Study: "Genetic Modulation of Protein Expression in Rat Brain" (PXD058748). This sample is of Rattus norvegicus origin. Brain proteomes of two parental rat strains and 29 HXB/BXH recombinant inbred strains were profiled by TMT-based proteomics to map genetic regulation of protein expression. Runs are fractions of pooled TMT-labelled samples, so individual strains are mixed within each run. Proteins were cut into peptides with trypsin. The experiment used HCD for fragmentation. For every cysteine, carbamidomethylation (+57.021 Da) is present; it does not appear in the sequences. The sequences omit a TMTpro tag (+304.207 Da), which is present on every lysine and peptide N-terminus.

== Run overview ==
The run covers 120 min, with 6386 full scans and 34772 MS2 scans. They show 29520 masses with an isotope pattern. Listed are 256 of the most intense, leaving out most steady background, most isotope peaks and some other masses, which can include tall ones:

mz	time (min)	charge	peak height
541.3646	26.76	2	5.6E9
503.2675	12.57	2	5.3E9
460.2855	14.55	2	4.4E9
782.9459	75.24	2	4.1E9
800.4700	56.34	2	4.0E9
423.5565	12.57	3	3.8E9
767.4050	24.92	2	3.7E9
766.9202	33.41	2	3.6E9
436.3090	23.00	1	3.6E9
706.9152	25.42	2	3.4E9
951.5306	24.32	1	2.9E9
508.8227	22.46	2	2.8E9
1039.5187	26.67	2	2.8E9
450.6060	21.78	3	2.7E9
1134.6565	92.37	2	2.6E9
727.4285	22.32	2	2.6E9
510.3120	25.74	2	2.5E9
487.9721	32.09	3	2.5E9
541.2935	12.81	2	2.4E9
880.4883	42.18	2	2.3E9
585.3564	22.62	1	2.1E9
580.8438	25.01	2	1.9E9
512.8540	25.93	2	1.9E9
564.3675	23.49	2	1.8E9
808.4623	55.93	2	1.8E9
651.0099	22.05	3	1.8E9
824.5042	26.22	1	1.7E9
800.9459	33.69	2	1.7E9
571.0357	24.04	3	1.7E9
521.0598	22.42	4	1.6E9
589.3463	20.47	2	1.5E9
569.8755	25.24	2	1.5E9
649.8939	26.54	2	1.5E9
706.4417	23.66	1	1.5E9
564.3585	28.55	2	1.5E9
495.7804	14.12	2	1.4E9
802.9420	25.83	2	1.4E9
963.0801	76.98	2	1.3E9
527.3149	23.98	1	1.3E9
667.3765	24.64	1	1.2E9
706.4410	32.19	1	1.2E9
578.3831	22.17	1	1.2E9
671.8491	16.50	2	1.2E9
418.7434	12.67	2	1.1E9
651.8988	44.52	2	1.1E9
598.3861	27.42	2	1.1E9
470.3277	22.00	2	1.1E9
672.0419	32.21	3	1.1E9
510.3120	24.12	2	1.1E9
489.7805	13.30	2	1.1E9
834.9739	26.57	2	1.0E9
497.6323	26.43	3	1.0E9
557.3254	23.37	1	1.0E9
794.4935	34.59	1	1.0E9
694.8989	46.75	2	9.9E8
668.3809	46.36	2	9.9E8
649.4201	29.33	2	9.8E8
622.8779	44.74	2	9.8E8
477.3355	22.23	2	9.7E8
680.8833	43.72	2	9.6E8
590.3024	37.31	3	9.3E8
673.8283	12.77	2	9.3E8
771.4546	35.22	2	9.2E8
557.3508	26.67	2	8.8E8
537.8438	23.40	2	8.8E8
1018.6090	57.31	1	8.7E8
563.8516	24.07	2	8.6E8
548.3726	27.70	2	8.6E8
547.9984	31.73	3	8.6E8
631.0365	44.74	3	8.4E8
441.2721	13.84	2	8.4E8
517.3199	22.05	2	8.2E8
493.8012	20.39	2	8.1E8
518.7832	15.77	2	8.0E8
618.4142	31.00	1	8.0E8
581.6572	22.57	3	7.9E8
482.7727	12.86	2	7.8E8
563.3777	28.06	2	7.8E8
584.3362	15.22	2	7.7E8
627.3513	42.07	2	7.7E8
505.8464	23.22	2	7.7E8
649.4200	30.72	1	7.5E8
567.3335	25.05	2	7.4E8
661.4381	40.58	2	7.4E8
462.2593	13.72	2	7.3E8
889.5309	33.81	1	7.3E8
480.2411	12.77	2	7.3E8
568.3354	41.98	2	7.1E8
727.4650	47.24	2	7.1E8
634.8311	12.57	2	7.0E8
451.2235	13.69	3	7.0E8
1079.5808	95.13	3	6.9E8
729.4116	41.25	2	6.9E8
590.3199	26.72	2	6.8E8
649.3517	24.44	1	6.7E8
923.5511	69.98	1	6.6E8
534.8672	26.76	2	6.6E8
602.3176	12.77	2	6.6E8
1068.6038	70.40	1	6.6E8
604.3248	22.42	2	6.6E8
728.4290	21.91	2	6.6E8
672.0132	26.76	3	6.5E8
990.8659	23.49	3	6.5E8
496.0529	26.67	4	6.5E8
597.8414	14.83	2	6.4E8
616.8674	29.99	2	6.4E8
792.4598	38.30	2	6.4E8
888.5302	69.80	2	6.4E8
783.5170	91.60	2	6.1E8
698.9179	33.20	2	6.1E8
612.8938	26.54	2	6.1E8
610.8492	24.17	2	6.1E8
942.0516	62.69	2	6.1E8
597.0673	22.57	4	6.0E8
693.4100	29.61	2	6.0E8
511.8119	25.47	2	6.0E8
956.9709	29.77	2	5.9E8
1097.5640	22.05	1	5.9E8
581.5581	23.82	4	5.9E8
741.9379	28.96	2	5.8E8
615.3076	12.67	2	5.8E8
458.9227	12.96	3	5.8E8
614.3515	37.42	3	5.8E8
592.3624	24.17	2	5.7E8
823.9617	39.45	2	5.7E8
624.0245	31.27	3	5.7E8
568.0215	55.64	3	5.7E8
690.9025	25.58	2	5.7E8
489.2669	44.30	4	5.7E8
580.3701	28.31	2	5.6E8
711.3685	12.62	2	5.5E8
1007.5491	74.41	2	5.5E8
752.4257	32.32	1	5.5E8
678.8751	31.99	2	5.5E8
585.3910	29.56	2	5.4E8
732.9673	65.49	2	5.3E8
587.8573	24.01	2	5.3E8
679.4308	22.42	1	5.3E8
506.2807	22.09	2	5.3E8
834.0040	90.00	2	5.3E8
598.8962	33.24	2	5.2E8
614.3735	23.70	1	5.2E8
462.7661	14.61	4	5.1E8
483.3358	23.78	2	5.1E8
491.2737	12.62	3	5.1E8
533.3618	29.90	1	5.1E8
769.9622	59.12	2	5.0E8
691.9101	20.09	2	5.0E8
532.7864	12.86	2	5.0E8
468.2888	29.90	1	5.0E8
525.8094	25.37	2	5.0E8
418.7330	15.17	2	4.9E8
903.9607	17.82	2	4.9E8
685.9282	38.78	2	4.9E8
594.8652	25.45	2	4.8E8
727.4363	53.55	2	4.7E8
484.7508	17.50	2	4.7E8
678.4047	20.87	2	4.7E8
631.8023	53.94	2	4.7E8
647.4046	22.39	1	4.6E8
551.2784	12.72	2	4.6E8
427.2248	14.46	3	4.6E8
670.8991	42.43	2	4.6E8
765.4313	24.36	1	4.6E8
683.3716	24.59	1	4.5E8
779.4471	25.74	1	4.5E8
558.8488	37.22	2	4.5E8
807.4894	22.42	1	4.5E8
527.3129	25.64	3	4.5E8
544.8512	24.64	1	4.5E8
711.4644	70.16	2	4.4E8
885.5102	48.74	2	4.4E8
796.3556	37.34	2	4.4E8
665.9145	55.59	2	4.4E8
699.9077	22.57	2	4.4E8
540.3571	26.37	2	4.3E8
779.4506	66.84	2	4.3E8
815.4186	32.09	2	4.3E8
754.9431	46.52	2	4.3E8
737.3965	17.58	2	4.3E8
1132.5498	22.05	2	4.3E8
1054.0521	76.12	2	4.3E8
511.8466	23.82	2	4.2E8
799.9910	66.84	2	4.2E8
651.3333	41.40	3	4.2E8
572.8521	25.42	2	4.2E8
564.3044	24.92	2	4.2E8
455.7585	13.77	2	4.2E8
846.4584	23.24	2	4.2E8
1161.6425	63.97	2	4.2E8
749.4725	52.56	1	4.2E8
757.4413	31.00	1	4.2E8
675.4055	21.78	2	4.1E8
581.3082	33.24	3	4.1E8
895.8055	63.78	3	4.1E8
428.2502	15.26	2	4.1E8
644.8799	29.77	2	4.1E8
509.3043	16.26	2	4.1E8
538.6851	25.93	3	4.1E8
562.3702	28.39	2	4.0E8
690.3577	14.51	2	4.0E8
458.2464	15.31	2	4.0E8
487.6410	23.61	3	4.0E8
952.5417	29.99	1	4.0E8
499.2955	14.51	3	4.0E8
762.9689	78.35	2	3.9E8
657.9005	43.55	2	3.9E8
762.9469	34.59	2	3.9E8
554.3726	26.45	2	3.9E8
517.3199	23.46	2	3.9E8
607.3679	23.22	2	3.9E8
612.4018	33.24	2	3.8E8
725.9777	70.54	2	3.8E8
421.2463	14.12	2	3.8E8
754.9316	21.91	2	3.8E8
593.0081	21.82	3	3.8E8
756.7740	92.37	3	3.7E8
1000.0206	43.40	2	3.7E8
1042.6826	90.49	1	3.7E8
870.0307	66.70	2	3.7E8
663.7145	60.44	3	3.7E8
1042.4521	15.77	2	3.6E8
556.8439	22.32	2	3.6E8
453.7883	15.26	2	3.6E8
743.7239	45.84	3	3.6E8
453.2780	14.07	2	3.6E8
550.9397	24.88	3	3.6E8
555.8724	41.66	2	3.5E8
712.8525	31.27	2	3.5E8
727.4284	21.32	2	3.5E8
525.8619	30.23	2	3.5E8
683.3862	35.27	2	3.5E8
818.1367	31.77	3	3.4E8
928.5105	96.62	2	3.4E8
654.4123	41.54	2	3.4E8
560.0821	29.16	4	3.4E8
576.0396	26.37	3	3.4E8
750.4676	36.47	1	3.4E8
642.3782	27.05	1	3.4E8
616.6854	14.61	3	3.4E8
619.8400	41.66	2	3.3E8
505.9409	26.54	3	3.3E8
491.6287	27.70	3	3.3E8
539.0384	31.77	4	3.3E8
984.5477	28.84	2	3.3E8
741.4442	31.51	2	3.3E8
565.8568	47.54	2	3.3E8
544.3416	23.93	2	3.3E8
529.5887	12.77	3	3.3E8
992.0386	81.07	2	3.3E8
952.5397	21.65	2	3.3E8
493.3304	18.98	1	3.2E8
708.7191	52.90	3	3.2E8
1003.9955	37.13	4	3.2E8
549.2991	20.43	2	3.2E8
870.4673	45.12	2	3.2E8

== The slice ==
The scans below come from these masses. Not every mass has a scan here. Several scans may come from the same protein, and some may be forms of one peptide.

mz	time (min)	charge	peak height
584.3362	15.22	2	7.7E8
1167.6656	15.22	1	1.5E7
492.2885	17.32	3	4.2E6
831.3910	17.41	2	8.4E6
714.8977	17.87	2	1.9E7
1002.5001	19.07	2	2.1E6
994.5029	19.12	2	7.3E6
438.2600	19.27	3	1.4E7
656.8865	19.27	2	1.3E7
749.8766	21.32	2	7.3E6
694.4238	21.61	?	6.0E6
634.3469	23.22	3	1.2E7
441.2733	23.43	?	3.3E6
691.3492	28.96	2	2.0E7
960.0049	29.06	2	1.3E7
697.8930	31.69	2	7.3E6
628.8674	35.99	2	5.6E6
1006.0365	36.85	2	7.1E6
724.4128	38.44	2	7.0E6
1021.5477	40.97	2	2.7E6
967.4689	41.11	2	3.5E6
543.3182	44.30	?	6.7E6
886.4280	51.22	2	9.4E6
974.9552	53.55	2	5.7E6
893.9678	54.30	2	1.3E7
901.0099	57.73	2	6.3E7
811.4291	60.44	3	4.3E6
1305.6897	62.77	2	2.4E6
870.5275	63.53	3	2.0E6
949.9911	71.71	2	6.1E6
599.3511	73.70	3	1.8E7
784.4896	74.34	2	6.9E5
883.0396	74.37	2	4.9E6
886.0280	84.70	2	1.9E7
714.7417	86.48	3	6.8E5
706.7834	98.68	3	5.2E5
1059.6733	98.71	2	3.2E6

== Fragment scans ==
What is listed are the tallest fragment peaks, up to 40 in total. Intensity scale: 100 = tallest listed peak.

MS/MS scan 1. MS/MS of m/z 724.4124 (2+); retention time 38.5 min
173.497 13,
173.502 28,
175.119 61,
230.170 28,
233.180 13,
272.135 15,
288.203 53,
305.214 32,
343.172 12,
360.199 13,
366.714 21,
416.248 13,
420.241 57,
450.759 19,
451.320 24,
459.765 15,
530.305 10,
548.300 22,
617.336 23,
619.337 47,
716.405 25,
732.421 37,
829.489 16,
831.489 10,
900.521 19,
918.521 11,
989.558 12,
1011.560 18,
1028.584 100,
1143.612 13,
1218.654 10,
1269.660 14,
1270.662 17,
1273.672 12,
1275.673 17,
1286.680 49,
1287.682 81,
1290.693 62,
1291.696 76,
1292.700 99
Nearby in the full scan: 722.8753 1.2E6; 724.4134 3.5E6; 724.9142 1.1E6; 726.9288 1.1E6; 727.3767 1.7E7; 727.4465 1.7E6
Candidate: DQAIVSAVANR (secure)
From: DNA-directed RNA polymerase III subunit RPC3 (Polr3c, Q5XIL3)
Fragment assignments:
- 175.12: y1
- 272.14: y2-NH3
- 305.21: cleaved tag
- 343.17: y3-NH3
- 360.20: y3
- 420.24: b1
- 530.31: y5
- 548.30: b2
- 617.34: y6
- 619.34: b3
- 716.41: y7
- 732.42: b4
- 829.49: y8
- 831.49: b5
- 900.52: y9
- 918.52: b6
- 989.56: b7
- 1011.56: y10-NH3
- 1028.58: y10

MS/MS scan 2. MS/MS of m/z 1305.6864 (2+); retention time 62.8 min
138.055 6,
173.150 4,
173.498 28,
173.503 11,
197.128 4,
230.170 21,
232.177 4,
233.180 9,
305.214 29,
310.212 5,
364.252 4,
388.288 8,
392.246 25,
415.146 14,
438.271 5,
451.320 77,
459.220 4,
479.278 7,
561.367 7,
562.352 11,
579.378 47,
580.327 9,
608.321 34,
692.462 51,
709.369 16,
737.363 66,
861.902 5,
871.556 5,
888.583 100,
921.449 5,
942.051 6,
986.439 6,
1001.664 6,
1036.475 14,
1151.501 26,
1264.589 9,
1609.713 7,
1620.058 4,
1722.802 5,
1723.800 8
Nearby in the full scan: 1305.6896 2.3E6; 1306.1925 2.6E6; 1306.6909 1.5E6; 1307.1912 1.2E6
Candidate: SSEEPSDDISSGNIPVLQK (secure)
From: E3 ubiquitin-protein ligase MIB1 (Mib1, D3ZUV2)
Fragment assignments:
- 197.13: int(PV)
- 305.21: cleaved tag
- 310.21: int(IPV)
- 364.25: a1
- 392.25: b1
- 415.15: int(PSDD)
- 438.27: int(PVLQ)
- 451.32: y1
- 479.28: b2
- 561.37: y2-H2O
- 562.35: y2-NH3
- 579.38: y2
- 580.33: a3
- 608.32: b3
- 692.46: y3
- 709.37: a4
- 737.36: b4
- 871.56: y5-NH3
- 888.58: y5
- 921.45: b6
- 1001.66: y6
- 1036.48: b7
- 1151.50: b8
- 1264.59: b9
- 1609.71: b13
- 1722.80: b14
- 1723.80: b14 13C

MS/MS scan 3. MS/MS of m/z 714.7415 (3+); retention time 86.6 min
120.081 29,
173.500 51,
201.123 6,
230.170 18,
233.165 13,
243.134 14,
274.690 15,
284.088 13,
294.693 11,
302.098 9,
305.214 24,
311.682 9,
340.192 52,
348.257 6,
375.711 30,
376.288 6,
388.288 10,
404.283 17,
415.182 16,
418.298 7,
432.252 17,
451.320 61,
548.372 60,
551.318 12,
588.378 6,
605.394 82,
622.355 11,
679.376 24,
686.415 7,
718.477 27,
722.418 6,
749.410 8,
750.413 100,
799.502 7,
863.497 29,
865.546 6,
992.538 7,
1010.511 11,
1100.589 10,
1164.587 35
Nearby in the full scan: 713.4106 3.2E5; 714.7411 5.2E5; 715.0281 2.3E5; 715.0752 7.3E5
Candidate: VM(+15.99)AGALEGDIFIGPK (probable); else VM(+15.99)AGALEGDLFIGPK (outside chance)
The I/L forms fit the peaks equally well.
From: Alpha-centractin (Actr1a, P85515)
Fragment assignments for the first candidate:
- 120.08: F immonium
- 243.13: int(LE)
- 274.69: y2++
- 284.09: int(EGD-H2O)
- 302.10: int(EGD)
- 305.21: cleaved tag
- 376.29: a1
- 404.28: b1
- 415.18: int(LEGD)
- 451.32: y1
- 548.37: y2
- 551.32: b2
- 605.39: y3
- 622.36: b3
- 679.38: b4
- 686.42: b5-CH4SO
- 718.48: y4
- 722.42: a5
- 750.41: b5
- 799.50: b6-CH4SO
- 863.50: b6
- 865.55: y5
- 992.54: b7
- 1100.59: b9-CH4SO
- 1164.59: b9

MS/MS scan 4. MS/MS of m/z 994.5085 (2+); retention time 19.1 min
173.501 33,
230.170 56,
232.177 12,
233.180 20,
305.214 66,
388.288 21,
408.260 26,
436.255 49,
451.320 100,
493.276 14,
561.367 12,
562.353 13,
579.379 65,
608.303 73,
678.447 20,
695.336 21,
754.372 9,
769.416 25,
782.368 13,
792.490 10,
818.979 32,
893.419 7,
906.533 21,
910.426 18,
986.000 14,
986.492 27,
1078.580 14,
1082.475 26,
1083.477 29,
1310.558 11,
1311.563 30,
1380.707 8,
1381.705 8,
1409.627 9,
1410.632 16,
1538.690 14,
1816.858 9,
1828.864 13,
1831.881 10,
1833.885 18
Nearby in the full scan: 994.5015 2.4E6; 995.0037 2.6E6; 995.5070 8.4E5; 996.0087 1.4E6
Candidate: MGDSSQGDNNVQK (probable)
From: Ubiquitin-protein ligase E3A (Ube3a, A0ABK0L068)
Fragment assignments:
- 305.21: cleaved tag
- 408.26: a1
- 436.26: b1
- 451.32: y1
- 493.28: b2
- 561.37: y2-H2O
- 562.35: y2-NH3
- 579.38: y2
- 608.30: b3
- 678.45: y3
- 695.34: b4
- 754.37: a5
- 782.37: b5
- 792.49: y4
- 906.53: y5
- 910.43: b6
- 1078.58: y7
- 1082.48: b8
- 1083.48: b8 13C
- 1310.56: b10
- 1380.71: y10
- 1381.71: y10 13C
- 1409.63: b11

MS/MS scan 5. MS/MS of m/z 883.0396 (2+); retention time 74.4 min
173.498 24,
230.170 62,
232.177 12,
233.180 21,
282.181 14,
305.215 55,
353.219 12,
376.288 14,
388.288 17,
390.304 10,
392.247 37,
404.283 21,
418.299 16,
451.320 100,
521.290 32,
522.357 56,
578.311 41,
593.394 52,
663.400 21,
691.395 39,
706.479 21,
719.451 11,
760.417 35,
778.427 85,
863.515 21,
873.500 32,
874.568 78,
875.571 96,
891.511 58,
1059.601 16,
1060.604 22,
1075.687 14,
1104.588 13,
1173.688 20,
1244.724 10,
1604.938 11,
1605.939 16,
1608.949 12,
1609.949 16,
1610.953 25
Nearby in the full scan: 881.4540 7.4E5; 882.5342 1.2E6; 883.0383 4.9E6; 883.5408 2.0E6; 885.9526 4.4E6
Candidate: SEGLSLPALAAK (secure)
From: Coiled-coil domain-containing protein 141 (Ccdc141, D3ZEY0)
Fragment assignments:
- 282.18: int(LPA)
- 305.22: cleaved tag
- 353.22: int(PALA)
- 392.25: b1
- 451.32: y1
- 521.29: b2
- 522.36: y2
- 578.31: b3
- 593.39: y3
- 663.40: a4
- 691.40: b4
- 706.48: y4
- 760.42: b5-H2O
- 778.43: b5
- 863.52: a6
- 873.50: b6-H2O
- 874.57: y6
- 891.51: b6
- 1059.60: b8

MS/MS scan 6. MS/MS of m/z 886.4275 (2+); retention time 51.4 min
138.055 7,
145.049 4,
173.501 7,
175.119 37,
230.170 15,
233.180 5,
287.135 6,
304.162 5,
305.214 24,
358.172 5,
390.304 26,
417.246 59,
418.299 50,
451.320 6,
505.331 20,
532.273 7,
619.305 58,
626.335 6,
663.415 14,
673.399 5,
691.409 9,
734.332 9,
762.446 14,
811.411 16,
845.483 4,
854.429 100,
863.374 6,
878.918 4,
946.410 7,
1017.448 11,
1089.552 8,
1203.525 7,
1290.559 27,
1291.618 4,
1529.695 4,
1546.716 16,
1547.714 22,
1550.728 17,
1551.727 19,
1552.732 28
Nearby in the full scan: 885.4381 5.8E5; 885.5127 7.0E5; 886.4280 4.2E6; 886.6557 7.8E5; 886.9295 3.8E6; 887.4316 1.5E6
Candidate: ISWAM(+15.99)EDSDLER (secure)
From: Phytanoyl-CoA hydroxylase-interacting protein (Phyhip, Q568Z9)
Fragment assignments:
- 175.12: y1
- 287.14: y2-NH3
- 304.16: y2
- 305.21: cleaved tag
- 390.30: a1
- 417.25: y3
- 418.30: b1
- 505.33: b2
- 532.27: y4
- 619.31: y5
- 663.42: a3
- 673.40: b3-H2O
- 691.41: b3
- 734.33: y6
- 762.45: b4
- 845.48: b5-CH4SO
- 854.43: prec-CH4SO++
- 863.37: y7
- 946.41: y8-CH4SO
- 1017.45: y9-CH4SO
- 1089.55: b7-CH4SO
- 1203.53: y10-CH4SO
- 1290.56: y11-CH4SO
- 1291.62: b9-CH4SO

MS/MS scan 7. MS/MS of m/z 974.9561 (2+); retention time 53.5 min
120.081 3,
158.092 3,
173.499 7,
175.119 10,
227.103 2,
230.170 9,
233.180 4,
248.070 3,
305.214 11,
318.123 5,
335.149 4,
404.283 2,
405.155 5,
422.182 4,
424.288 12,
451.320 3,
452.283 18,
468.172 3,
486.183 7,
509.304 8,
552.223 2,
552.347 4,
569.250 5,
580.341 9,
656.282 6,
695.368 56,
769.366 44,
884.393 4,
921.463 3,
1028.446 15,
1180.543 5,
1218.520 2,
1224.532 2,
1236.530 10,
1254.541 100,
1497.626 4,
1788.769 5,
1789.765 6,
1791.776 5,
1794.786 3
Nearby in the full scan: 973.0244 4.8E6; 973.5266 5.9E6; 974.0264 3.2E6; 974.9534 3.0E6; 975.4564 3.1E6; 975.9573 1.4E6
Candidate: FGADPEGSDLSFSCR (secure)
From: Calcium/calmodulin-dependent protein kinase II inhibitor 2 (Camk2n2, Q9Z2N6)
Fragment assignments:
- 120.08: F immonium
- 158.09: y1-NH3
- 175.12: y1
- 227.10: int(PE)
- 248.07: int(SC)
- 305.21: cleaved tag
- 318.12: y2-NH3
- 335.15: y2
- 405.16: y3-NH3
- 422.18: y3
- 424.29: a1
- 452.28: b1
- 486.18: int(PEGSD)
- 509.30: b2
- 552.22: y4-NH3
- 552.35: a3
- 569.25: y4
- 580.34: b3
- 656.28: y5
- 695.37: b4
- 769.37: y6
- 884.39: y7
- 921.46: b6
- 1028.45: y9
- 1180.54: b9
- 1236.53: y11-H2O
- 1254.54: y11
- 1497.63: y14

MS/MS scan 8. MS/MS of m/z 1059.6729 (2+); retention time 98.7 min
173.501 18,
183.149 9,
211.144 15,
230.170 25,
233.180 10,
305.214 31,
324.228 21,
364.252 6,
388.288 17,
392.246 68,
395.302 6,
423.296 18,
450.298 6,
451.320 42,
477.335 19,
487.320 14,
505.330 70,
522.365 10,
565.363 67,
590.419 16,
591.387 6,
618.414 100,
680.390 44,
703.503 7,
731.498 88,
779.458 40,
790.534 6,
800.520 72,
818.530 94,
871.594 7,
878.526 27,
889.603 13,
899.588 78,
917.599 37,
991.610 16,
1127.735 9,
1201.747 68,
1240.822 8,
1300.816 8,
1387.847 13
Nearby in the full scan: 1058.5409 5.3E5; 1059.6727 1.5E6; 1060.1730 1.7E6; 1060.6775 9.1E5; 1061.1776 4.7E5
Candidate: SILLSVPLLVVDNK (secure)
From: Coatomer subunit alpha (Copa, G3V6T1)
Fragment assignments:
- 183.15: int(PL-CO)
- 211.14: int(PL)
- 305.21: cleaved tag
- 324.23: int(PLL)
- 364.25: a1
- 392.25: b1
- 423.30: int(VPLL)
- 451.32: y1
- 477.34: a2
- 487.32: b2-H2O
- 505.33: b2
- 522.37: int(PLLVV)
- 565.36: y2
- 590.42: a3
- 618.41: b3
- 680.39: y3
- 703.50: a4
- 731.50: b4
- 779.46: y4
- 790.53: a5
- 800.52: b5-H2O
- 818.53: b5
- 878.53: y5
- 889.60: a6
- 899.59: b6-H2O
- 917.60: b6
- 991.61: y6
- 1127.74: b8
- 1201.75: y8
- 1240.82: b9
- 1300.82: y9
- 1387.85: y10

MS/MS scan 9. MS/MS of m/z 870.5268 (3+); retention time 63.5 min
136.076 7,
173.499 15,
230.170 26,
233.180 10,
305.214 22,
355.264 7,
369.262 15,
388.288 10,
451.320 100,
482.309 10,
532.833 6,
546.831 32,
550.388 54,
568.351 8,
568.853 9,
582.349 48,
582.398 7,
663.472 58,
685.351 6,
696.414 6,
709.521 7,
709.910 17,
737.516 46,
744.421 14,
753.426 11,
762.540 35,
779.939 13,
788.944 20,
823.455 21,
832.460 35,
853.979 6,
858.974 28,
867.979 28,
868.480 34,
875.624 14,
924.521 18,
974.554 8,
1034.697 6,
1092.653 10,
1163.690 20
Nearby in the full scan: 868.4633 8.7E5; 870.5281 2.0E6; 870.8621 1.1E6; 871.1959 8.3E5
Candidate: KPEEAPGTSASALVLVK (secure)
From: Serine/threonine-protein kinase LMTK2 (Lmtk2, D3ZBH5)
Fragment assignments:
- 305.21: cleaved tag
- 369.26: b1++
- 451.32: y1
- 482.31: b3++
- 546.83: b4++
- 550.39: y2
- 582.35: b5++
- 663.47: y3
- 709.52: a1
- 709.91: b8++
- 737.52: b1
- 744.42: b9-H2O++
- 753.43: b9++
- 762.54: y4
- 779.94: b10-H2O++
- 788.94: b10++
- 823.46: b11-H2O++
- 832.46: b11++
- 858.97: b12-H2O++
- 867.98: b12++
- 868.48: b12++ 13C
- 875.62: y5
- 924.52: b13++
- 1092.65: b4
- 1163.69: b5

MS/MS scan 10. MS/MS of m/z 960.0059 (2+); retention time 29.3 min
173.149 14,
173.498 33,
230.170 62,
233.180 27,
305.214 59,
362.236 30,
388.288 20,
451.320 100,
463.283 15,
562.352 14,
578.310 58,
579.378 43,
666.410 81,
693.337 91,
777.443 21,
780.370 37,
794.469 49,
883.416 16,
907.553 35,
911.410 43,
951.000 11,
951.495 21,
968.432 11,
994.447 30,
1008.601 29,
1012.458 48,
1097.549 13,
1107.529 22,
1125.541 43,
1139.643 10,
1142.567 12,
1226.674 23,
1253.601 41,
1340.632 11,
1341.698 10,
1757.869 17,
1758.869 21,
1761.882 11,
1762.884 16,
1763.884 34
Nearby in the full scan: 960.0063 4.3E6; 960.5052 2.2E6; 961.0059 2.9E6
Candidate: GTDDSMTLQSQK (secure)
From: Histone deacetylase complex subunit SAP18 (Sap18, G3V7F6)
Fragment assignments:
- 305.21: cleaved tag
- 362.24: b1
- 451.32: y1
- 463.28: b2
- 562.35: y2-NH3
- 578.31: b3
- 579.38: y2
- 666.41: y3
- 693.34: b4
- 777.44: y4-NH3
- 780.37: b5
- 794.47: y4
- 883.42: a6
- 907.55: y5
- 911.41: b6
- 951.00: prec-H2O++
- 951.50: prec-NH3++
- 994.45: b7-H2O
- 1008.60: y6
- 1012.46: b7
- 1097.55: a8
- 1107.53: b8-H2O
- 1125.54: b8
- 1139.64: y7
- 1226.67: y8
- 1253.60: b9
- 1340.63: b10
- 1341.70: y9

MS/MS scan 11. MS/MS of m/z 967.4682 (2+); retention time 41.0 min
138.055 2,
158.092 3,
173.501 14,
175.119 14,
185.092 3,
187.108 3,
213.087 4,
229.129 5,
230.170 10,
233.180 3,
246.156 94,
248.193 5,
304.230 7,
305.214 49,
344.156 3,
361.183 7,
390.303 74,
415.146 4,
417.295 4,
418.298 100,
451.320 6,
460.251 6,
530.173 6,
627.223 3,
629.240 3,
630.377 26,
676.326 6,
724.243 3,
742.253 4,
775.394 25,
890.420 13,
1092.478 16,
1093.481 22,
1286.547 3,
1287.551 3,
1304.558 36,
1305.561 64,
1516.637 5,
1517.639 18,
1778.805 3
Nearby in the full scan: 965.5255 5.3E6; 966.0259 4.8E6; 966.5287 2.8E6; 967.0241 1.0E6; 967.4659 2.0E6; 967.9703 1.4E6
Candidate: IPDPDSDDVSEVDAR (secure)
From: SWI/SNF-related matrix-associated actin-dependent regulator of chromatin subfamily A member 4 (Smarca4, Q8K1P7)
Fragment assignments:
- 158.09: y1-NH3
- 175.12: y1
- 185.09: int(PD-CO)
- 187.11: int(VS)
- 213.09: int(PD)
- 229.13: y2-NH3
- 246.16: y2
- 305.21: cleaved tag
- 344.16: y3-NH3
- 361.18: y3
- 390.30: a1
- 415.15: int(DPDS)
- 418.30: b1
- 460.25: y4
- 530.17: int(PDSDD)
- 627.22: int(PDPDSD)
- 629.24: int(PDSDDV)
- 630.38: b3
- 676.33: y6
- 775.39: y7
- 890.42: y8
- 1092.48: y10
- 1286.55: y12-H2O
- 1287.55: y12-H2O 13C
- 1304.56: y12
- 1516.64: y14

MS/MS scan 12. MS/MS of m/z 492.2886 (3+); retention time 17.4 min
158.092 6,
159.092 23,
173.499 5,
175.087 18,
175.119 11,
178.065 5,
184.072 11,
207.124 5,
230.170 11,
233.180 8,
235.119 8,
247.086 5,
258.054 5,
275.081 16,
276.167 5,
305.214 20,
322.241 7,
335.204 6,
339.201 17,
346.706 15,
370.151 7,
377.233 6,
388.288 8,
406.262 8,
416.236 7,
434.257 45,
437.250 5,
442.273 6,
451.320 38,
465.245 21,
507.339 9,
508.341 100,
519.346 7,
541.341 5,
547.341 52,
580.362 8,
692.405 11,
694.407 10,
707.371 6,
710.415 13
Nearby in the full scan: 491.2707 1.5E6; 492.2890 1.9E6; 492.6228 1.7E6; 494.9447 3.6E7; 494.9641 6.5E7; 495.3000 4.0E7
Candidate: EIPHNEK (favoured); else ELPHNEK (outside chance)
The I/L forms fit the peaks equally well.
From: H(+)/Cl(-) exchange transporter 7 (Clcn7, P51799)
Fragment assignments for the first candidate:
- 305.21: cleaved tag
- 406.26: a1
- 416.24: y4++
- 434.26: b1
- 451.32: y1
- 519.35: a2
- 547.34: b2
- 580.36: y2
- 694.41: y3

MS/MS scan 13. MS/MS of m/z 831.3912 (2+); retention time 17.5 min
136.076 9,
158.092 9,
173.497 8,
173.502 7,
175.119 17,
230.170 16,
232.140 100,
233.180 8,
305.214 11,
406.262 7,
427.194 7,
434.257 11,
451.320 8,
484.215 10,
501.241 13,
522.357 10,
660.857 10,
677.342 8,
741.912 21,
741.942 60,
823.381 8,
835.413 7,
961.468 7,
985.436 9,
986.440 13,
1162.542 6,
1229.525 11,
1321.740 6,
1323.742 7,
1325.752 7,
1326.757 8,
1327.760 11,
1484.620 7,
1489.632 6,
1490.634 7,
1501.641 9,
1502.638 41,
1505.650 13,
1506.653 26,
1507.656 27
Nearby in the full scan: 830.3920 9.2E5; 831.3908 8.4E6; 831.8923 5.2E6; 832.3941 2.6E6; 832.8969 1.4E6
Candidate: ENEGTYYGPDGR (secure)
From: Ceruloplasmin (Cp, P13635)
Fragment assignments:
- 136.08: Y immonium
- 158.09: y1-NH3
- 175.12: y1
- 232.14: y2
- 305.21: cleaved tag
- 406.26: a1
- 427.19: y4-NH3
- 434.26: b1
- 484.22: y5-NH3
- 501.24: y5
- 677.34: b3
- 835.41: b5
- 985.44: y9

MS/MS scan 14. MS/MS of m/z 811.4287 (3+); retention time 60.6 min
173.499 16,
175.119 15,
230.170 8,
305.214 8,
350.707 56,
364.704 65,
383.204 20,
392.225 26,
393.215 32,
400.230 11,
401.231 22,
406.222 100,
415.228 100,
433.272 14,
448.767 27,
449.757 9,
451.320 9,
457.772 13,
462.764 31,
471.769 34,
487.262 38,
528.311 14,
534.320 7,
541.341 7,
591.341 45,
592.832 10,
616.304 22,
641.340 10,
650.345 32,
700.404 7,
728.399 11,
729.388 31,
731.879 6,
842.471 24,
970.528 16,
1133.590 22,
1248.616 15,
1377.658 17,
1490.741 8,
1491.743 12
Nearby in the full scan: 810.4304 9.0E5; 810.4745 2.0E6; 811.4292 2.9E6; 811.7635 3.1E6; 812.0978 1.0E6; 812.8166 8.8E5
Candidate: QTGHTLLEDYQIIESPQR (secure)
From: Spartin (Spart, E9PT90)
Fragment assignments:
- 175.12: y1
- 305.21: cleaved tag
- 364.70: b4++
- 383.20: y3-NH3
- 400.23: y3
- 406.22: b5-H2O++
- 415.23: b5++
- 433.27: b1
- 462.76: b6-H2O++
- 471.77: b6++
- 487.26: y4
- 528.31: b7++
- 534.32: b2
- 591.34: b3
- 592.83: b8++
- 616.30: y5
- 641.34: b9-H2O++
- 650.35: b9++
- 700.40: a4
- 728.40: b4
- 729.39: y6
- 731.88: b10++
- 842.47: y7
- 970.53: y8
- 1133.59: y9
- 1248.62: y10
- 1377.66: y11
- 1490.74: y12
- 1491.74: y12 13C

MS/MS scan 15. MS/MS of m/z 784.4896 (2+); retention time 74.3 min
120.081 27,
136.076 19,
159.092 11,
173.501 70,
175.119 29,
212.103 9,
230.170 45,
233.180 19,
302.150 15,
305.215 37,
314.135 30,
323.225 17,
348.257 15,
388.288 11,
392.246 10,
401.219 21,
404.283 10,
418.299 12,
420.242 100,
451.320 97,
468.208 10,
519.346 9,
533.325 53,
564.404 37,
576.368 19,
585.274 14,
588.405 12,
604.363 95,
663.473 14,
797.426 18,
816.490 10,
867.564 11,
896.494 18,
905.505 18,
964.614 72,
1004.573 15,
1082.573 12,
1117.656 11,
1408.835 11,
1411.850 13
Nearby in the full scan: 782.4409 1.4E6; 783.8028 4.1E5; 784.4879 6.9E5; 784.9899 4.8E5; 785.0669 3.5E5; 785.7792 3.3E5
Candidate: DLAPGFVIK (secure)
From: histone deacetylase (rCG_62290, A6HB93)
Fragment assignments:
- 120.08: F immonium
- 302.15: int(PGF)
- 305.22: cleaved tag
- 392.25: a1
- 401.22: int(PGFV)
- 420.24: b1
- 451.32: y1
- 533.33: b2
- 564.40: y2
- 576.37: a3
- 604.36: b3
- 663.47: y3
- 867.56: y5
- 905.51: b6
- 964.61: y6
- 1004.57: b7
- 1117.66: b8

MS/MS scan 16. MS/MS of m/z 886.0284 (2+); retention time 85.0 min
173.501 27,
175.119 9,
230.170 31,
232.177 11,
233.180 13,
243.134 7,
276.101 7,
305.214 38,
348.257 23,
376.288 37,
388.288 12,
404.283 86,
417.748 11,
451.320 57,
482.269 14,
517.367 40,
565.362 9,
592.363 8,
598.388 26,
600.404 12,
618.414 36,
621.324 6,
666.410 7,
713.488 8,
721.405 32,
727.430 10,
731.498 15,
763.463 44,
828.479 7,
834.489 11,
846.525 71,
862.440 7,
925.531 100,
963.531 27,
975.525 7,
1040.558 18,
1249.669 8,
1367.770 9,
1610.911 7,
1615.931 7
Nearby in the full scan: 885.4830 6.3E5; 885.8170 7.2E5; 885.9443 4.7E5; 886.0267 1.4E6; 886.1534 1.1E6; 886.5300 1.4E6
Candidate: VLTIDPTEFK (secure)
From: Coatomer subunit alpha (Copa, G3V6T1)
Fragment assignments:
- 305.21: cleaved tag
- 376.29: a1
- 404.28: b1
- 451.32: y1
- 517.37: b2
- 598.39: y2
- 600.40: b3-H2O
- 618.41: b3
- 713.49: b4-H2O
- 727.43: y3
- 731.50: b4
- 828.48: y4
- 846.53: b5
- 925.53: y5
- 1040.56: y6
- 1367.77: y9

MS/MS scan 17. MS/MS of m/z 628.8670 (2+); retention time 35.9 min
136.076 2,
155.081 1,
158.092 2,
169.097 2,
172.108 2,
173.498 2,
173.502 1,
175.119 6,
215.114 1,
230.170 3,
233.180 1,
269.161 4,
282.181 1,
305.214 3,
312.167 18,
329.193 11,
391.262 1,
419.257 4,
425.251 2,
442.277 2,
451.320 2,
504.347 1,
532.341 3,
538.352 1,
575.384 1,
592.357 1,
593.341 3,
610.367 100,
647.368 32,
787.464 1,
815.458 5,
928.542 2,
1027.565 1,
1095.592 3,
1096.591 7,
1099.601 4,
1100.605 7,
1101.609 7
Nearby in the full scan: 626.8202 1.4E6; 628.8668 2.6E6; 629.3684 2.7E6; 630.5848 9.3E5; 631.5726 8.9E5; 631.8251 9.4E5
Candidate: NLDPALPGR (secure)
From: Mortality factor 4-like protein 2 (Morf4l2, Q6QI89)
Fragment assignments:
- 155.08: int(PG)
- 158.09: y1-NH3
- 169.10: int(PA)
- 175.12: y1
- 215.11: y2-NH3
- 282.18: int(PAL)
- 305.21: cleaved tag
- 312.17: y3-NH3
- 329.19: y3
- 391.26: a1
- 419.26: b1
- 425.25: y4-NH3
- 442.28: y4
- 504.35: a2
- 532.34: b2
- 593.34: y6-NH3
- 610.37: y6
- 647.37: b3
- 787.46: a5
- 815.46: b5
- 928.54: b6

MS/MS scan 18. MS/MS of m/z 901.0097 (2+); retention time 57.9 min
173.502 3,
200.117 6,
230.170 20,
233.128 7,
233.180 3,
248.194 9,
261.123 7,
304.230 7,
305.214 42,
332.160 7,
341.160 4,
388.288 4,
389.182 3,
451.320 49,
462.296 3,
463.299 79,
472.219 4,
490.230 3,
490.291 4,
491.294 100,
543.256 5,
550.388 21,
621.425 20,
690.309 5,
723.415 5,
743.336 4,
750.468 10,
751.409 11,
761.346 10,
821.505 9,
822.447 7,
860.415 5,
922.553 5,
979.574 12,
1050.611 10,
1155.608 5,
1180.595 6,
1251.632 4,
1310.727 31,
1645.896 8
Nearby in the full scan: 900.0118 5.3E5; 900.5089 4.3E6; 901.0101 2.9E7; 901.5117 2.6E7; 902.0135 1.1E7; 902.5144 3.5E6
Candidate: WPYAGTAEAVK (secure)
From: ES1 protein homolog, mitochondrial (P56571)
Fragment assignments:
- 233.13: int(PY-CO)
- 261.12: int(PY)
- 305.21: cleaved tag
- 332.16: int(PYA)
- 389.18: int(PYAG)
- 451.32: y1
- 463.30: a1
- 490.23: int(PYAGT)
- 490.29: y7++
- 491.29: b1
- 550.39: y2
- 621.43: y3
- 723.42: a3
- 750.47: y4
- 751.41: b3
- 821.51: y5
- 822.45: b4
- 922.55: y6
- 979.57: y7
- 1050.61: y8
- 1180.60: b8
- 1251.63: b9
- 1310.73: y10

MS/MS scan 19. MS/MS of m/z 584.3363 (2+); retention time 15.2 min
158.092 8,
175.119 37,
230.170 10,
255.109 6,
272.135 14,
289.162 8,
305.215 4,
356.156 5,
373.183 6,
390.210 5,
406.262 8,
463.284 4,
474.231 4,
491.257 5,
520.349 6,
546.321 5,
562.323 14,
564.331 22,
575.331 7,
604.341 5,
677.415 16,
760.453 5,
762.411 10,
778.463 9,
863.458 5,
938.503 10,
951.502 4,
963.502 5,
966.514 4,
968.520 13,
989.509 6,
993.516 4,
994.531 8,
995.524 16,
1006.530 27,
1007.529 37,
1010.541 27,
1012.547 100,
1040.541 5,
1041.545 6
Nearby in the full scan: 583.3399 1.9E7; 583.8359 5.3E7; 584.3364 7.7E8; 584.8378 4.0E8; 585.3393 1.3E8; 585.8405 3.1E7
Candidate: TGTLTTNR (secure)
From: Plasma membrane calcium-transporting ATPase 3 (Atp2b3, Q64568) (or a close relative)
Fragment assignments:
- 158.09: y1-NH3
- 175.12: y1
- 272.14: y2-NH3
- 289.16: y2
- 305.22: cleaved tag
- 373.18: y3-NH3
- 390.21: y3
- 406.26: b1
- 463.28: b2
- 474.23: y4-NH3
- 491.26: y4
- 546.32: b3-H2O
- 564.33: b3
- 575.33: prec-H2O++
- 604.34: y5
- 677.42: b4
- 760.45: b5-H2O
- 762.41: y7
- 778.46: b5

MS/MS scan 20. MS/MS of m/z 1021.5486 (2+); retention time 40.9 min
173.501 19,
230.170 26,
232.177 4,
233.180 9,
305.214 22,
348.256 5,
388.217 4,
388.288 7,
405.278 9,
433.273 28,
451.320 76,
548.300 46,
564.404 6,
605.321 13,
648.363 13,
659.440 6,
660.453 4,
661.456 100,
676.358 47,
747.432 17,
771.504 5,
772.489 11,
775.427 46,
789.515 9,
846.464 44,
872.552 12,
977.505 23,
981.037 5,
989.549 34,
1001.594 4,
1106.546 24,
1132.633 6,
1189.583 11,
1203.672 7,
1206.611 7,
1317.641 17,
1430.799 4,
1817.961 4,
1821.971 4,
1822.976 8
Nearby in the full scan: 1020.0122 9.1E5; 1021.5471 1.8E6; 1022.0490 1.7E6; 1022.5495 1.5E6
Candidate: QDGAVAMEM(+15.99)QPLK (secure)
From: Plasma membrane calcium-transporting ATPase 3 (Atp2b3, Q64568)
Fragment assignments:
- 305.21: cleaved tag
- 405.28: a1
- 433.27: b1
- 451.32: y1
- 548.30: b2
- 564.40: y2
- 605.32: b3
- 648.36: a4
- 661.46: y3
- 676.36: b4
- 747.43: a5
- 771.50: y4-H2O
- 772.49: y4-NH3
- 775.43: b5
- 789.52: y4
- 846.46: b6
- 872.55: y5-CH4SO
- 977.51: b7
- 989.55: prec-CH4SO++
- 1001.59: y6-CH4SO
- 1106.55: b8
- 1132.63: y7-CH4SO
- 1189.58: b9-CH4SO
- 1203.67: y8-CH4SO
- 1317.64: b10-CH4SO
- 1430.80: y11-CH4SO

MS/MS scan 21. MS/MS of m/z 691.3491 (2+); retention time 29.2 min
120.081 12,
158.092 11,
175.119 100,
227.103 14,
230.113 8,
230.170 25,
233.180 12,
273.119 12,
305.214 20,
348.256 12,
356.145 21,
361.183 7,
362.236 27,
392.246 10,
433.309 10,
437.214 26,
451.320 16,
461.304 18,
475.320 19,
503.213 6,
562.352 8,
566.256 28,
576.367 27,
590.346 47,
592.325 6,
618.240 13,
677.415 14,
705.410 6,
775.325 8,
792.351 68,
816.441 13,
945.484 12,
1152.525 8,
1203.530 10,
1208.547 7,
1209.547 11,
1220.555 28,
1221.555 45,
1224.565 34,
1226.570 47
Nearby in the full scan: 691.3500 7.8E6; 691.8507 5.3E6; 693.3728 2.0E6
Candidate: GVEPEEFDR (secure)
From: PHD finger protein 24 (Phf24, A0A8I6GMB9)
Fragment assignments:
- 120.08: F immonium
- 158.09: y1-NH3
- 175.12: y1
- 227.10: int(EP)
- 273.12: y2-NH3
- 305.21: cleaved tag
- 356.15: int(EPE)
- 362.24: b1
- 433.31: a2
- 437.21: y3
- 461.30: b2
- 503.21: int(PEEF)
- 562.35: a3
- 566.26: y4
- 590.35: b3
- 618.24: int(PEEFD)
- 775.33: y6-NH3
- 792.35: y6
- 816.44: b5
- 945.48: b6

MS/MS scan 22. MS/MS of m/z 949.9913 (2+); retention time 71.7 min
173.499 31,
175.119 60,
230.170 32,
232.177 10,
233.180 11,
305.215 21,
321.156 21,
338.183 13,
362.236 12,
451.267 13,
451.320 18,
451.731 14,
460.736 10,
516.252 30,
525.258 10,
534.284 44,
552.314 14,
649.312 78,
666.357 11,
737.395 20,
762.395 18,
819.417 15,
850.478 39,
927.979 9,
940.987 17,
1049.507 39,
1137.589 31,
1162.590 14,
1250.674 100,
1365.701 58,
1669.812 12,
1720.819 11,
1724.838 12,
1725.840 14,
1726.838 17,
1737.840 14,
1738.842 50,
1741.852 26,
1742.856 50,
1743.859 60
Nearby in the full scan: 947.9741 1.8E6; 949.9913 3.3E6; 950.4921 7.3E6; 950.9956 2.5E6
Candidate: GGDDLGTEIANTLYR (secure)
From: Ribosomal RNA-processing protein 42 (Exosc7, A0ABK0M8G9)
Fragment assignments:
- 175.12: y1
- 305.22: cleaved tag
- 321.16: y2-NH3
- 338.18: y2
- 362.24: b1
- 451.27: y3
- 534.28: b3
- 552.31: y4
- 649.31: b4
- 666.36: y5
- 737.40: y6
- 762.40: b5
- 819.42: b6
- 850.48: y7
- 940.99: prec-H2O++
- 1049.51: b8
- 1137.59: y10
- 1162.59: b9
- 1250.67: y11
- 1365.70: y12

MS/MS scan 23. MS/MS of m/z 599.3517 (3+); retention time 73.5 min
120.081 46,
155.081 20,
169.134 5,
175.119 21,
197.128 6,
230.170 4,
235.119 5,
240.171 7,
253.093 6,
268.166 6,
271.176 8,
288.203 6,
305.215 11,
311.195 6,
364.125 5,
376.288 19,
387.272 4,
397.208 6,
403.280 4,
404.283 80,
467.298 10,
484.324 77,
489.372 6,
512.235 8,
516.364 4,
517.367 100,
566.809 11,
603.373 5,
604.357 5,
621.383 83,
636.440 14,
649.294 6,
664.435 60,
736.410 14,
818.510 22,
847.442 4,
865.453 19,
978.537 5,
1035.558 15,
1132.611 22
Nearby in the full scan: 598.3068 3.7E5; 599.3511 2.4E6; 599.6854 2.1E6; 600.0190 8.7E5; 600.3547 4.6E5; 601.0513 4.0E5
Candidate: VLFPGIEDHPVLR (secure)
From: Plexin-A4 (Plxna4, D3ZES7)
Fragment assignments:
- 120.08: F immonium
- 155.08: int(PG)
- 169.13: int(PV-CO)
- 175.12: y1
- 197.13: int(PV)
- 235.12: int(HP)
- 253.09: int(DH)
- 268.17: int(PGI)
- 271.18: y2-NH3
- 288.20: y2
- 305.22: cleaved tag
- 311.20: y5++
- 376.29: a1
- 387.27: y3
- 397.21: int(PGIE)
- 404.28: b1
- 467.30: y4-NH3
- 484.32: y4
- 489.37: a2
- 512.24: int(PGIED)
- 517.37: b2
- 566.81: y10++
- 604.36: y5-NH3
- 621.38: y5
- 636.44: a3
- 649.29: int(PGIEDH)
- 664.44: b3
- 736.41: y6
- 818.51: b5
- 847.44: y7-H2O
- 865.45: y7
- 978.54: y8
- 1035.56: y9
- 1132.61: y10

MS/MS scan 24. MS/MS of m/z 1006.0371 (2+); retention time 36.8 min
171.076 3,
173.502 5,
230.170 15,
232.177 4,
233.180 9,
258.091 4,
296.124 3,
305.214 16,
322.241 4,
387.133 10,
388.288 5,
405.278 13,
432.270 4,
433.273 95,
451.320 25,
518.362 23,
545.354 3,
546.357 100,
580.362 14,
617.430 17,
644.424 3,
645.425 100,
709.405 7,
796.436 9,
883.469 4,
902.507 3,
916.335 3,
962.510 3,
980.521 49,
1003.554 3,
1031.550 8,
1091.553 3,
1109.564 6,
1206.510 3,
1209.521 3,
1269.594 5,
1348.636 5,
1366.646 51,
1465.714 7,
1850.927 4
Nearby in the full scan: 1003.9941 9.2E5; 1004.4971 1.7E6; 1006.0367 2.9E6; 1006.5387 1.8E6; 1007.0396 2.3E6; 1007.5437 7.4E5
Candidate: QIVPCEPSSEEK (secure)
From: Spartin (Spart, E9PT90)
Fragment assignments:
- 258.09: int(PC)
- 305.21: cleaved tag
- 387.13: int(PCE)
- 405.28: a1
- 433.27: b1
- 451.32: y1
- 518.36: a2
- 546.36: b2
- 580.36: y2
- 617.43: a3
- 645.43: b3
- 709.41: y3
- 796.44: y4
- 883.47: y5
- 902.51: b5
- 962.51: y6-H2O
- 980.52: y6
- 1003.55: a6
- 1031.55: b6
- 1091.55: y7-H2O
- 1109.56: y7
- 1269.59: y8
- 1348.64: y9-H2O
- 1366.65: y9
- 1465.71: y10

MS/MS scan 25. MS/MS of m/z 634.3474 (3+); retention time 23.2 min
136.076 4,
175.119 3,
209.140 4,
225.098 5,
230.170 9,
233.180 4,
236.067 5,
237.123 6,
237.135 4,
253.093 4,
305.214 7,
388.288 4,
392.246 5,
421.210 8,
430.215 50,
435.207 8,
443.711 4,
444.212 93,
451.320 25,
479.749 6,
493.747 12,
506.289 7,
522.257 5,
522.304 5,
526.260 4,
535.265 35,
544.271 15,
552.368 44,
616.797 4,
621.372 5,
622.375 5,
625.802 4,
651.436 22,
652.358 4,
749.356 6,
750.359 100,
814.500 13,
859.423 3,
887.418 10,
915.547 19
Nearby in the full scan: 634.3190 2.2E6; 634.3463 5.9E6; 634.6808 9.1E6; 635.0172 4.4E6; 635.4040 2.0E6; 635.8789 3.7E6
Candidate: SNEDHVTYVTK (secure)
From: IQ motif and SEC7 domain-containing protein 3 (Iqsec3, Q76M68)
Fragment assignments:
- 136.08: Y immonium
- 209.14: int(HV-CO)
- 225.10: int(DH-CO)
- 237.14: int(HV)
- 253.09: int(DH)
- 305.21: cleaved tag
- 392.25: b1
- 435.21: b5-H2O++
- 444.21: b5++
- 451.32: y1
- 493.75: b6++
- 506.29: b2
- 535.27: b7-H2O++
- 544.27: b7++
- 552.37: y2
- 616.80: b8-H2O++
- 625.80: b8++
- 651.44: y3
- 750.36: b4
- 814.50: y4
- 859.42: a5
- 887.42: b5
- 915.55: y5

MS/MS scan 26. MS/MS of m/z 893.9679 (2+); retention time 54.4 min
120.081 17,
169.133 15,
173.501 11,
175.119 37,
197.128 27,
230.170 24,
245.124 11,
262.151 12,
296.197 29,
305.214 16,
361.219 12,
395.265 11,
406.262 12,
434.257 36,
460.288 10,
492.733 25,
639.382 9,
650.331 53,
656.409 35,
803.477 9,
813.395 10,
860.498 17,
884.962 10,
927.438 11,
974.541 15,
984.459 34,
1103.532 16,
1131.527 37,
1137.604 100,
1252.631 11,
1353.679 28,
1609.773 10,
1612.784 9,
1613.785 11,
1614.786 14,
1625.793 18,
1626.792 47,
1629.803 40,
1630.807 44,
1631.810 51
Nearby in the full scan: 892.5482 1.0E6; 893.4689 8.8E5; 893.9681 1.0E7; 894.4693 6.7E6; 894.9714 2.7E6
Candidate: ETDYNGFPVVVSR (secure)
From: H(+)/Cl(-) exchange transporter 4 (Clcn4, P51794)
Fragment assignments:
- 120.08: F immonium
- 169.13: int(PV-CO)
- 175.12: y1
- 197.13: int(PV)
- 245.12: y2-NH3
- 262.15: y2
- 296.20: int(PVV)
- 305.21: cleaved tag
- 361.22: y3
- 395.27: int(PVVV)
- 406.26: a1
- 434.26: b1
- 460.29: y4
- 639.38: y6-NH3
- 650.33: b3
- 656.41: y6
- 803.48: y7
- 813.40: b4
- 860.50: y8
- 884.96: prec-H2O++
- 927.44: b5
- 974.54: y9
- 984.46: b6
- 1103.53: a7
- 1131.53: b7
- 1137.60: y10
- 1252.63: y11
- 1353.68: y12

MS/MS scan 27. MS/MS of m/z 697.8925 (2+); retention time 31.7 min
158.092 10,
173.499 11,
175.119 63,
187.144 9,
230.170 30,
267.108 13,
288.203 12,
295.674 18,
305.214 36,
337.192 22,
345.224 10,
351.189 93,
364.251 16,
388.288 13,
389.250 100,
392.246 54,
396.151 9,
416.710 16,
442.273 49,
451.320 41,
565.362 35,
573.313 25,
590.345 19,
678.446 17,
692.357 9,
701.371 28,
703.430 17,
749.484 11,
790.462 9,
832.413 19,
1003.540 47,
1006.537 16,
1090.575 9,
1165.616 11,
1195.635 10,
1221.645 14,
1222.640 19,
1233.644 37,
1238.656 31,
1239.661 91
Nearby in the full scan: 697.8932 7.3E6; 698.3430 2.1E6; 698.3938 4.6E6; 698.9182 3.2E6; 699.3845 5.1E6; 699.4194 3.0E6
Candidate: SPTLSTDTLR (secure)
From: IQ motif and SEC7 domain-containing protein 3 (Iqsec3, Q76M68)
Fragment assignments:
- 158.09: y1-NH3
- 175.12: y1
- 288.20: y2
- 305.21: cleaved tag
- 364.25: a1
- 389.25: y3
- 392.25: b1
- 590.35: b3
- 692.36: y6
- 703.43: b4
- 790.46: b5
- 1003.54: y9
- 1006.54: b7

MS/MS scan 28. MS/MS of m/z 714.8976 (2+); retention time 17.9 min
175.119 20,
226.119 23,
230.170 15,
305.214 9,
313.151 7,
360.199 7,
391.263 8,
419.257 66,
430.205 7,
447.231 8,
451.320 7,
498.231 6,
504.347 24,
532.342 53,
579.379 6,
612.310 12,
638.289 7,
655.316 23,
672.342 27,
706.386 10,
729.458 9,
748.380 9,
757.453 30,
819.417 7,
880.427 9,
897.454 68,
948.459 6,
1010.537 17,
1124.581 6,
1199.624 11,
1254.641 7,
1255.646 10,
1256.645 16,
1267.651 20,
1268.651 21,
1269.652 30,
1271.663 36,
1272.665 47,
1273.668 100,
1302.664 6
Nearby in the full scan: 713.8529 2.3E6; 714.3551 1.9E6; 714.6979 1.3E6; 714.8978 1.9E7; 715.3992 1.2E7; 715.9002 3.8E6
Candidate: NLPQPQSGQR (secure)
From: Plexin-A4 (Plxna4, D3ZES7)
Fragment assignments:
- 175.12: y1
- 226.12: int(PQ)
- 305.21: cleaved tag
- 313.15: int(PQS)
- 360.20: y3
- 391.26: a1
- 419.26: b1
- 430.21: y4-NH3
- 447.23: y4
- 498.23: int(PQSGQ)
- 504.35: a2
- 532.34: b2
- 655.32: y6-NH3
- 672.34: y6
- 706.39: prec-NH3++
- 729.46: a4
- 757.45: b4
- 880.43: y8-NH3
- 897.45: y8
- 1010.54: y9

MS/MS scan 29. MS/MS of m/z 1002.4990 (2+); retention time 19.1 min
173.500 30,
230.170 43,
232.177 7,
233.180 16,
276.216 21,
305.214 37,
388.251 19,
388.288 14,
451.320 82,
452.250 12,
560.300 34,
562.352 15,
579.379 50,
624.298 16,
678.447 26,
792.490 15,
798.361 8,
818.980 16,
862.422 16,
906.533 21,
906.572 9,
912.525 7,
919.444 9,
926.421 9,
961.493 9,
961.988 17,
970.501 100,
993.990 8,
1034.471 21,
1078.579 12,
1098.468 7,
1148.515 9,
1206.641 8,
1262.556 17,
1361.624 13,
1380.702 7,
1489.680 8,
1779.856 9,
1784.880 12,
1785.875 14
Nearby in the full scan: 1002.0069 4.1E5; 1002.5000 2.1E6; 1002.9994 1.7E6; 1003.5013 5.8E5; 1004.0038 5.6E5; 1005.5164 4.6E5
Against scan 4, this peptide measures about 15.98 Da heavier. Recurring here: scan 4's y1, y2, y3, y4, y5, y7 and y10. Shifted by that mass: that scan's b3 to 624.30, b5 to 798.36, b6 to 926.42, b8 to 1098.47.
Candidate: M(+15.99)GDSSQGDNNVQK (secure)
From: Ubiquitin-protein ligase E3A (Ube3a, A0ABK0L068)
Fragment assignments:
- 305.21: cleaved tag
- 451.32: y1
- 452.25: b1
- 560.30: b3-CH4SO
- 562.35: y2-NH3
- 579.38: y2
- 624.30: b3
- 678.45: y3
- 792.49: y4
- 798.36: b5
- 862.42: b6-CH4SO
- 906.53: y5
- 919.44: b7-CH4SO
- 926.42: b6
- 970.50: prec-CH4SO++
- 993.99: prec-NH3++
- 1034.47: b8-CH4SO
- 1078.58: y7
- 1098.47: b8
- 1148.52: b9-CH4SO
- 1206.64: y8
- 1262.56: b10-CH4SO
- 1361.62: b11-CH4SO
- 1380.70: y10
- 1489.68: b12-CH4SO

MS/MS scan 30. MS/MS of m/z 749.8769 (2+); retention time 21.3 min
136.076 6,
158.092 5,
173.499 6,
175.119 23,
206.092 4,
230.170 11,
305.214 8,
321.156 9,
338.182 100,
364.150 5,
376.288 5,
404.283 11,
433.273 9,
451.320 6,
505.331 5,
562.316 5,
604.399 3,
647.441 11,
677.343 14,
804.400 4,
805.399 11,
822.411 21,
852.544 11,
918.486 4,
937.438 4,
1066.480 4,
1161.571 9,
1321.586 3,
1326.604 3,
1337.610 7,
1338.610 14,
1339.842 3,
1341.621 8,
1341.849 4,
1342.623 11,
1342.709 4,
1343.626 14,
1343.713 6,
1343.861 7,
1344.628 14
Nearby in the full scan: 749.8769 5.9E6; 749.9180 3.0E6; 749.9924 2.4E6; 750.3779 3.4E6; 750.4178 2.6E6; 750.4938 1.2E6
Candidate: QEDQLQDYR (secure)
From: Protein GOLM2 (Golm2, D3ZW58)
Fragment assignments:
- 136.08: Y immonium
- 158.09: y1-NH3
- 175.12: y1
- 305.21: cleaved tag
- 321.16: y2-NH3
- 338.18: y2
- 433.27: b1
- 562.32: b2
- 677.34: b3
- 804.40: y6-H2O
- 805.40: b4
- 822.41: y6
- 918.49: b5
- 937.44: y7
- 1066.48: y8
- 1161.57: b7

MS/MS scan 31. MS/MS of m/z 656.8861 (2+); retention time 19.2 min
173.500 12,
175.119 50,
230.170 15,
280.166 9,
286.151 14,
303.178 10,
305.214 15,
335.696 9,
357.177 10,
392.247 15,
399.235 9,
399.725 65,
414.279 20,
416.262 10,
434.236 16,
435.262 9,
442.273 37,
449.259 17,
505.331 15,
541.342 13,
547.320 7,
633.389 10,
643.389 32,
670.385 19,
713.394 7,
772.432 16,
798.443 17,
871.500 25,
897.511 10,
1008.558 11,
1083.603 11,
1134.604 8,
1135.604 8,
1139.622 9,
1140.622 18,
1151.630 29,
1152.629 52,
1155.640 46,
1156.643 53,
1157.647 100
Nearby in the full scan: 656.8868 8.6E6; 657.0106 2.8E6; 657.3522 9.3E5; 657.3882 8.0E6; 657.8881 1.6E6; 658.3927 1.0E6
Candidate: HVEQVLQR (secure)
From: Tyrosine-protein phosphatase non-receptor type 23 (Ptpn23, F1M951)
Fragment assignments:
- 175.12: y1
- 286.15: y2-NH3
- 303.18: y2
- 305.21: cleaved tag
- 357.18: int(VEQ)
- 399.24: y3-NH3
- 399.73: b4++
- 414.28: a1
- 416.26: y3
- 442.27: b1
- 449.26: b5++
- 541.34: b2
- 643.39: y5
- 670.39: b3
- 772.43: y6
- 798.44: b4
- 871.50: y7
- 897.51: b5

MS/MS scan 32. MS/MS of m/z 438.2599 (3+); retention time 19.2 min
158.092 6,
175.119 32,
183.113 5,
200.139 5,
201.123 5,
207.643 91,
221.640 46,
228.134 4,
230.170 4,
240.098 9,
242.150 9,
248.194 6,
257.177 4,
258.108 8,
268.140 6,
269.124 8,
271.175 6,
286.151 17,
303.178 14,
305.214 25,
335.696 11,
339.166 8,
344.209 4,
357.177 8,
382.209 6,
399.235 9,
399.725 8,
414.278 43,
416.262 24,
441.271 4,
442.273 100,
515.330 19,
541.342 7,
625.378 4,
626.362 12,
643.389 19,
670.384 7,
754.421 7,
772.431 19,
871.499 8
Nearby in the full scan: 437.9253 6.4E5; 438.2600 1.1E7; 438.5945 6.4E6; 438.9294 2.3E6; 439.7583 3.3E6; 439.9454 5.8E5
Same neutral mass as scan 31, in a different charge state and at about the same time. Recurring here: that scan's b3, b4++, y1, y2, y3, y5, y6 and y7.
Candidate: HVEQVLQR (secure)
From: Tyrosine-protein phosphatase non-receptor type 23 (Ptpn23, F1M951)
Fragment assignments:
- 158.09: y1-NH3
- 175.12: y1
- 200.14: int(QV-CO)
- 221.64: b1++
- 228.13: int(QV)
- 240.10: int(EQ-H2O)
- 242.15: int(LQ)
- 258.11: int(EQ)
- 271.18: b2++
- 286.15: y2-NH3
- 303.18: y2
- 305.21: cleaved tag
- 335.70: b3++
- 339.17: int(VEQ-H2O)
- 357.18: int(VEQ)
- 399.24: y3-NH3
- 399.73: b4++
- 414.28: a1
- 416.26: y3
- 442.27: b1
- 515.33: y4
- 541.34: b2
- 626.36: y5-NH3
- 643.39: y5
- 670.38: b3
- 754.42: y6-H2O
- 772.43: y6
- 871.50: y7

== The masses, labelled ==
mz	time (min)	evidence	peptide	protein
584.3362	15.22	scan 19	TGTLTTNR	Atp2b3 (or a close relative)
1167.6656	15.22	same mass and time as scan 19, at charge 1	TGTLTTNR	Atp2b3 (or a close relative)
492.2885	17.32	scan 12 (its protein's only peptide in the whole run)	EIPHNEK (I or L uncertain)	Clcn7 (rests on one peptide)
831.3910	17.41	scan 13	ENEGTYYGPDGR	Cp
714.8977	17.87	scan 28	NLPQPQSGQR	Plxna4
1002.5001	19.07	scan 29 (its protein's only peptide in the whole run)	M(+15.99)GDSSQGDNNVQK	Ube3a (rests on one peptide)
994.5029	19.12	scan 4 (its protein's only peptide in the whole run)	MGDSSQGDNNVQK	Ube3a (rests on one peptide)
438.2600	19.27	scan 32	HVEQVLQR	Ptpn23
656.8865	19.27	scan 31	HVEQVLQR	Ptpn23
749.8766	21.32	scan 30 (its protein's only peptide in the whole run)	QEDQLQDYR	Golm2 (rests on one peptide)
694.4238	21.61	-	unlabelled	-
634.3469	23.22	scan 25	SNEDHVTYVTK	Iqsec3
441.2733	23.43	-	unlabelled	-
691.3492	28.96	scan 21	GVEPEEFDR	Phf24
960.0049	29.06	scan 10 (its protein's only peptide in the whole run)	GTDDSMTLQSQK	Sap18 (rests on one peptide)
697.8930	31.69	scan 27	SPTLSTDTLR	Iqsec3
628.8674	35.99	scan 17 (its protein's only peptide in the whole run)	NLDPALPGR	Morf4l2 (rests on one peptide)
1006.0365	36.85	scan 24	QIVPCEPSSEEK	Spart
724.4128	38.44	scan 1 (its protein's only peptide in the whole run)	DQAIVSAVANR	Polr3c (rests on one peptide)
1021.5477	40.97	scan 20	QDGAVAMEM(+15.99)QPLK	Atp2b3
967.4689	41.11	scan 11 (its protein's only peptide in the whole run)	IPDPDSDDVSEVDAR	Smarca4 (rests on one peptide)
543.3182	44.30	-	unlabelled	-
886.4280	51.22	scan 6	ISWAM(+15.99)EDSDLER	Phyhip
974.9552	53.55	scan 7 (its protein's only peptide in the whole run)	FGADPEGSDLSFSCR	Camk2n2 (rests on one peptide)
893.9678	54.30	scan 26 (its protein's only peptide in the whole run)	ETDYNGFPVVVSR	Clcn4 (rests on one peptide)
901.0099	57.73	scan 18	WPYAGTAEAVK	ES1 protein homolog, mitochondrial (P56571)
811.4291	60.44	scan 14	QTGHTLLEDYQIIESPQR	Spart
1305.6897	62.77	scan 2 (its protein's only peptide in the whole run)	SSEEPSDDISSGNIPVLQK	Mib1 (rests on one peptide)
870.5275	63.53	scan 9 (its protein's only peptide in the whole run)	KPEEAPGTSASALVLVK	Lmtk2 (rests on one peptide)
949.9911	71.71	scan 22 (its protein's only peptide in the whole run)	GGDDLGTEIANTLYR	Exosc7 (rests on one peptide)
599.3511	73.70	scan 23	VLFPGIEDHPVLR	Plxna4
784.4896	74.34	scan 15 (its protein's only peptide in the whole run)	DLAPGFVIK	histone deacetylase (A6HB93) (rests on one peptide)
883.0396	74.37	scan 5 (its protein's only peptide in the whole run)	SEGLSLPALAAK	Ccdc141 (rests on one peptide)
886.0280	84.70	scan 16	VLTIDPTEFK	Copa
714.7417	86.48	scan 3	VM(+15.99)AGALEGDIFIGPK	Actr1a
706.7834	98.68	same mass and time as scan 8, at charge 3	SILLSVPLLVVDNK	Copa
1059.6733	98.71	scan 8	SILLSVPLLVVDNK	Copa

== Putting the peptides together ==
- Scans 8 and 16: 2 peptides of Coatomer subunit alpha (Copa, G3V6T1). These scans cover residues 592-601 and 1034-1047 of its 1227 residues.
- Scans 14 and 24: 2 peptides of Spartin (Spart, E9PT90). These scans cover residues 416-427 and 634-651 of its 682 residues.
- Scans 19 and 20: 2 peptides of Plasma membrane calcium-transporting ATPase 3 (Atp2b3, Q64568). These scans cover residues 323-335 and 475-482 of its 1258 residues. 1 of the peptides could also come from a close relative.
- Scans 23 and 28: 2 peptides of Plexin-A4 (Plxna4, D3ZES7). These scans cover residues 725-734 and 1323-1335 of its 1893 residues.
- Scans 25 and 27: 2 peptides of IQ motif and SEC7 domain-containing protein 3 (Iqsec3, Q76M68). These scans cover residues 644-653 and 843-853 of its 1194 residues.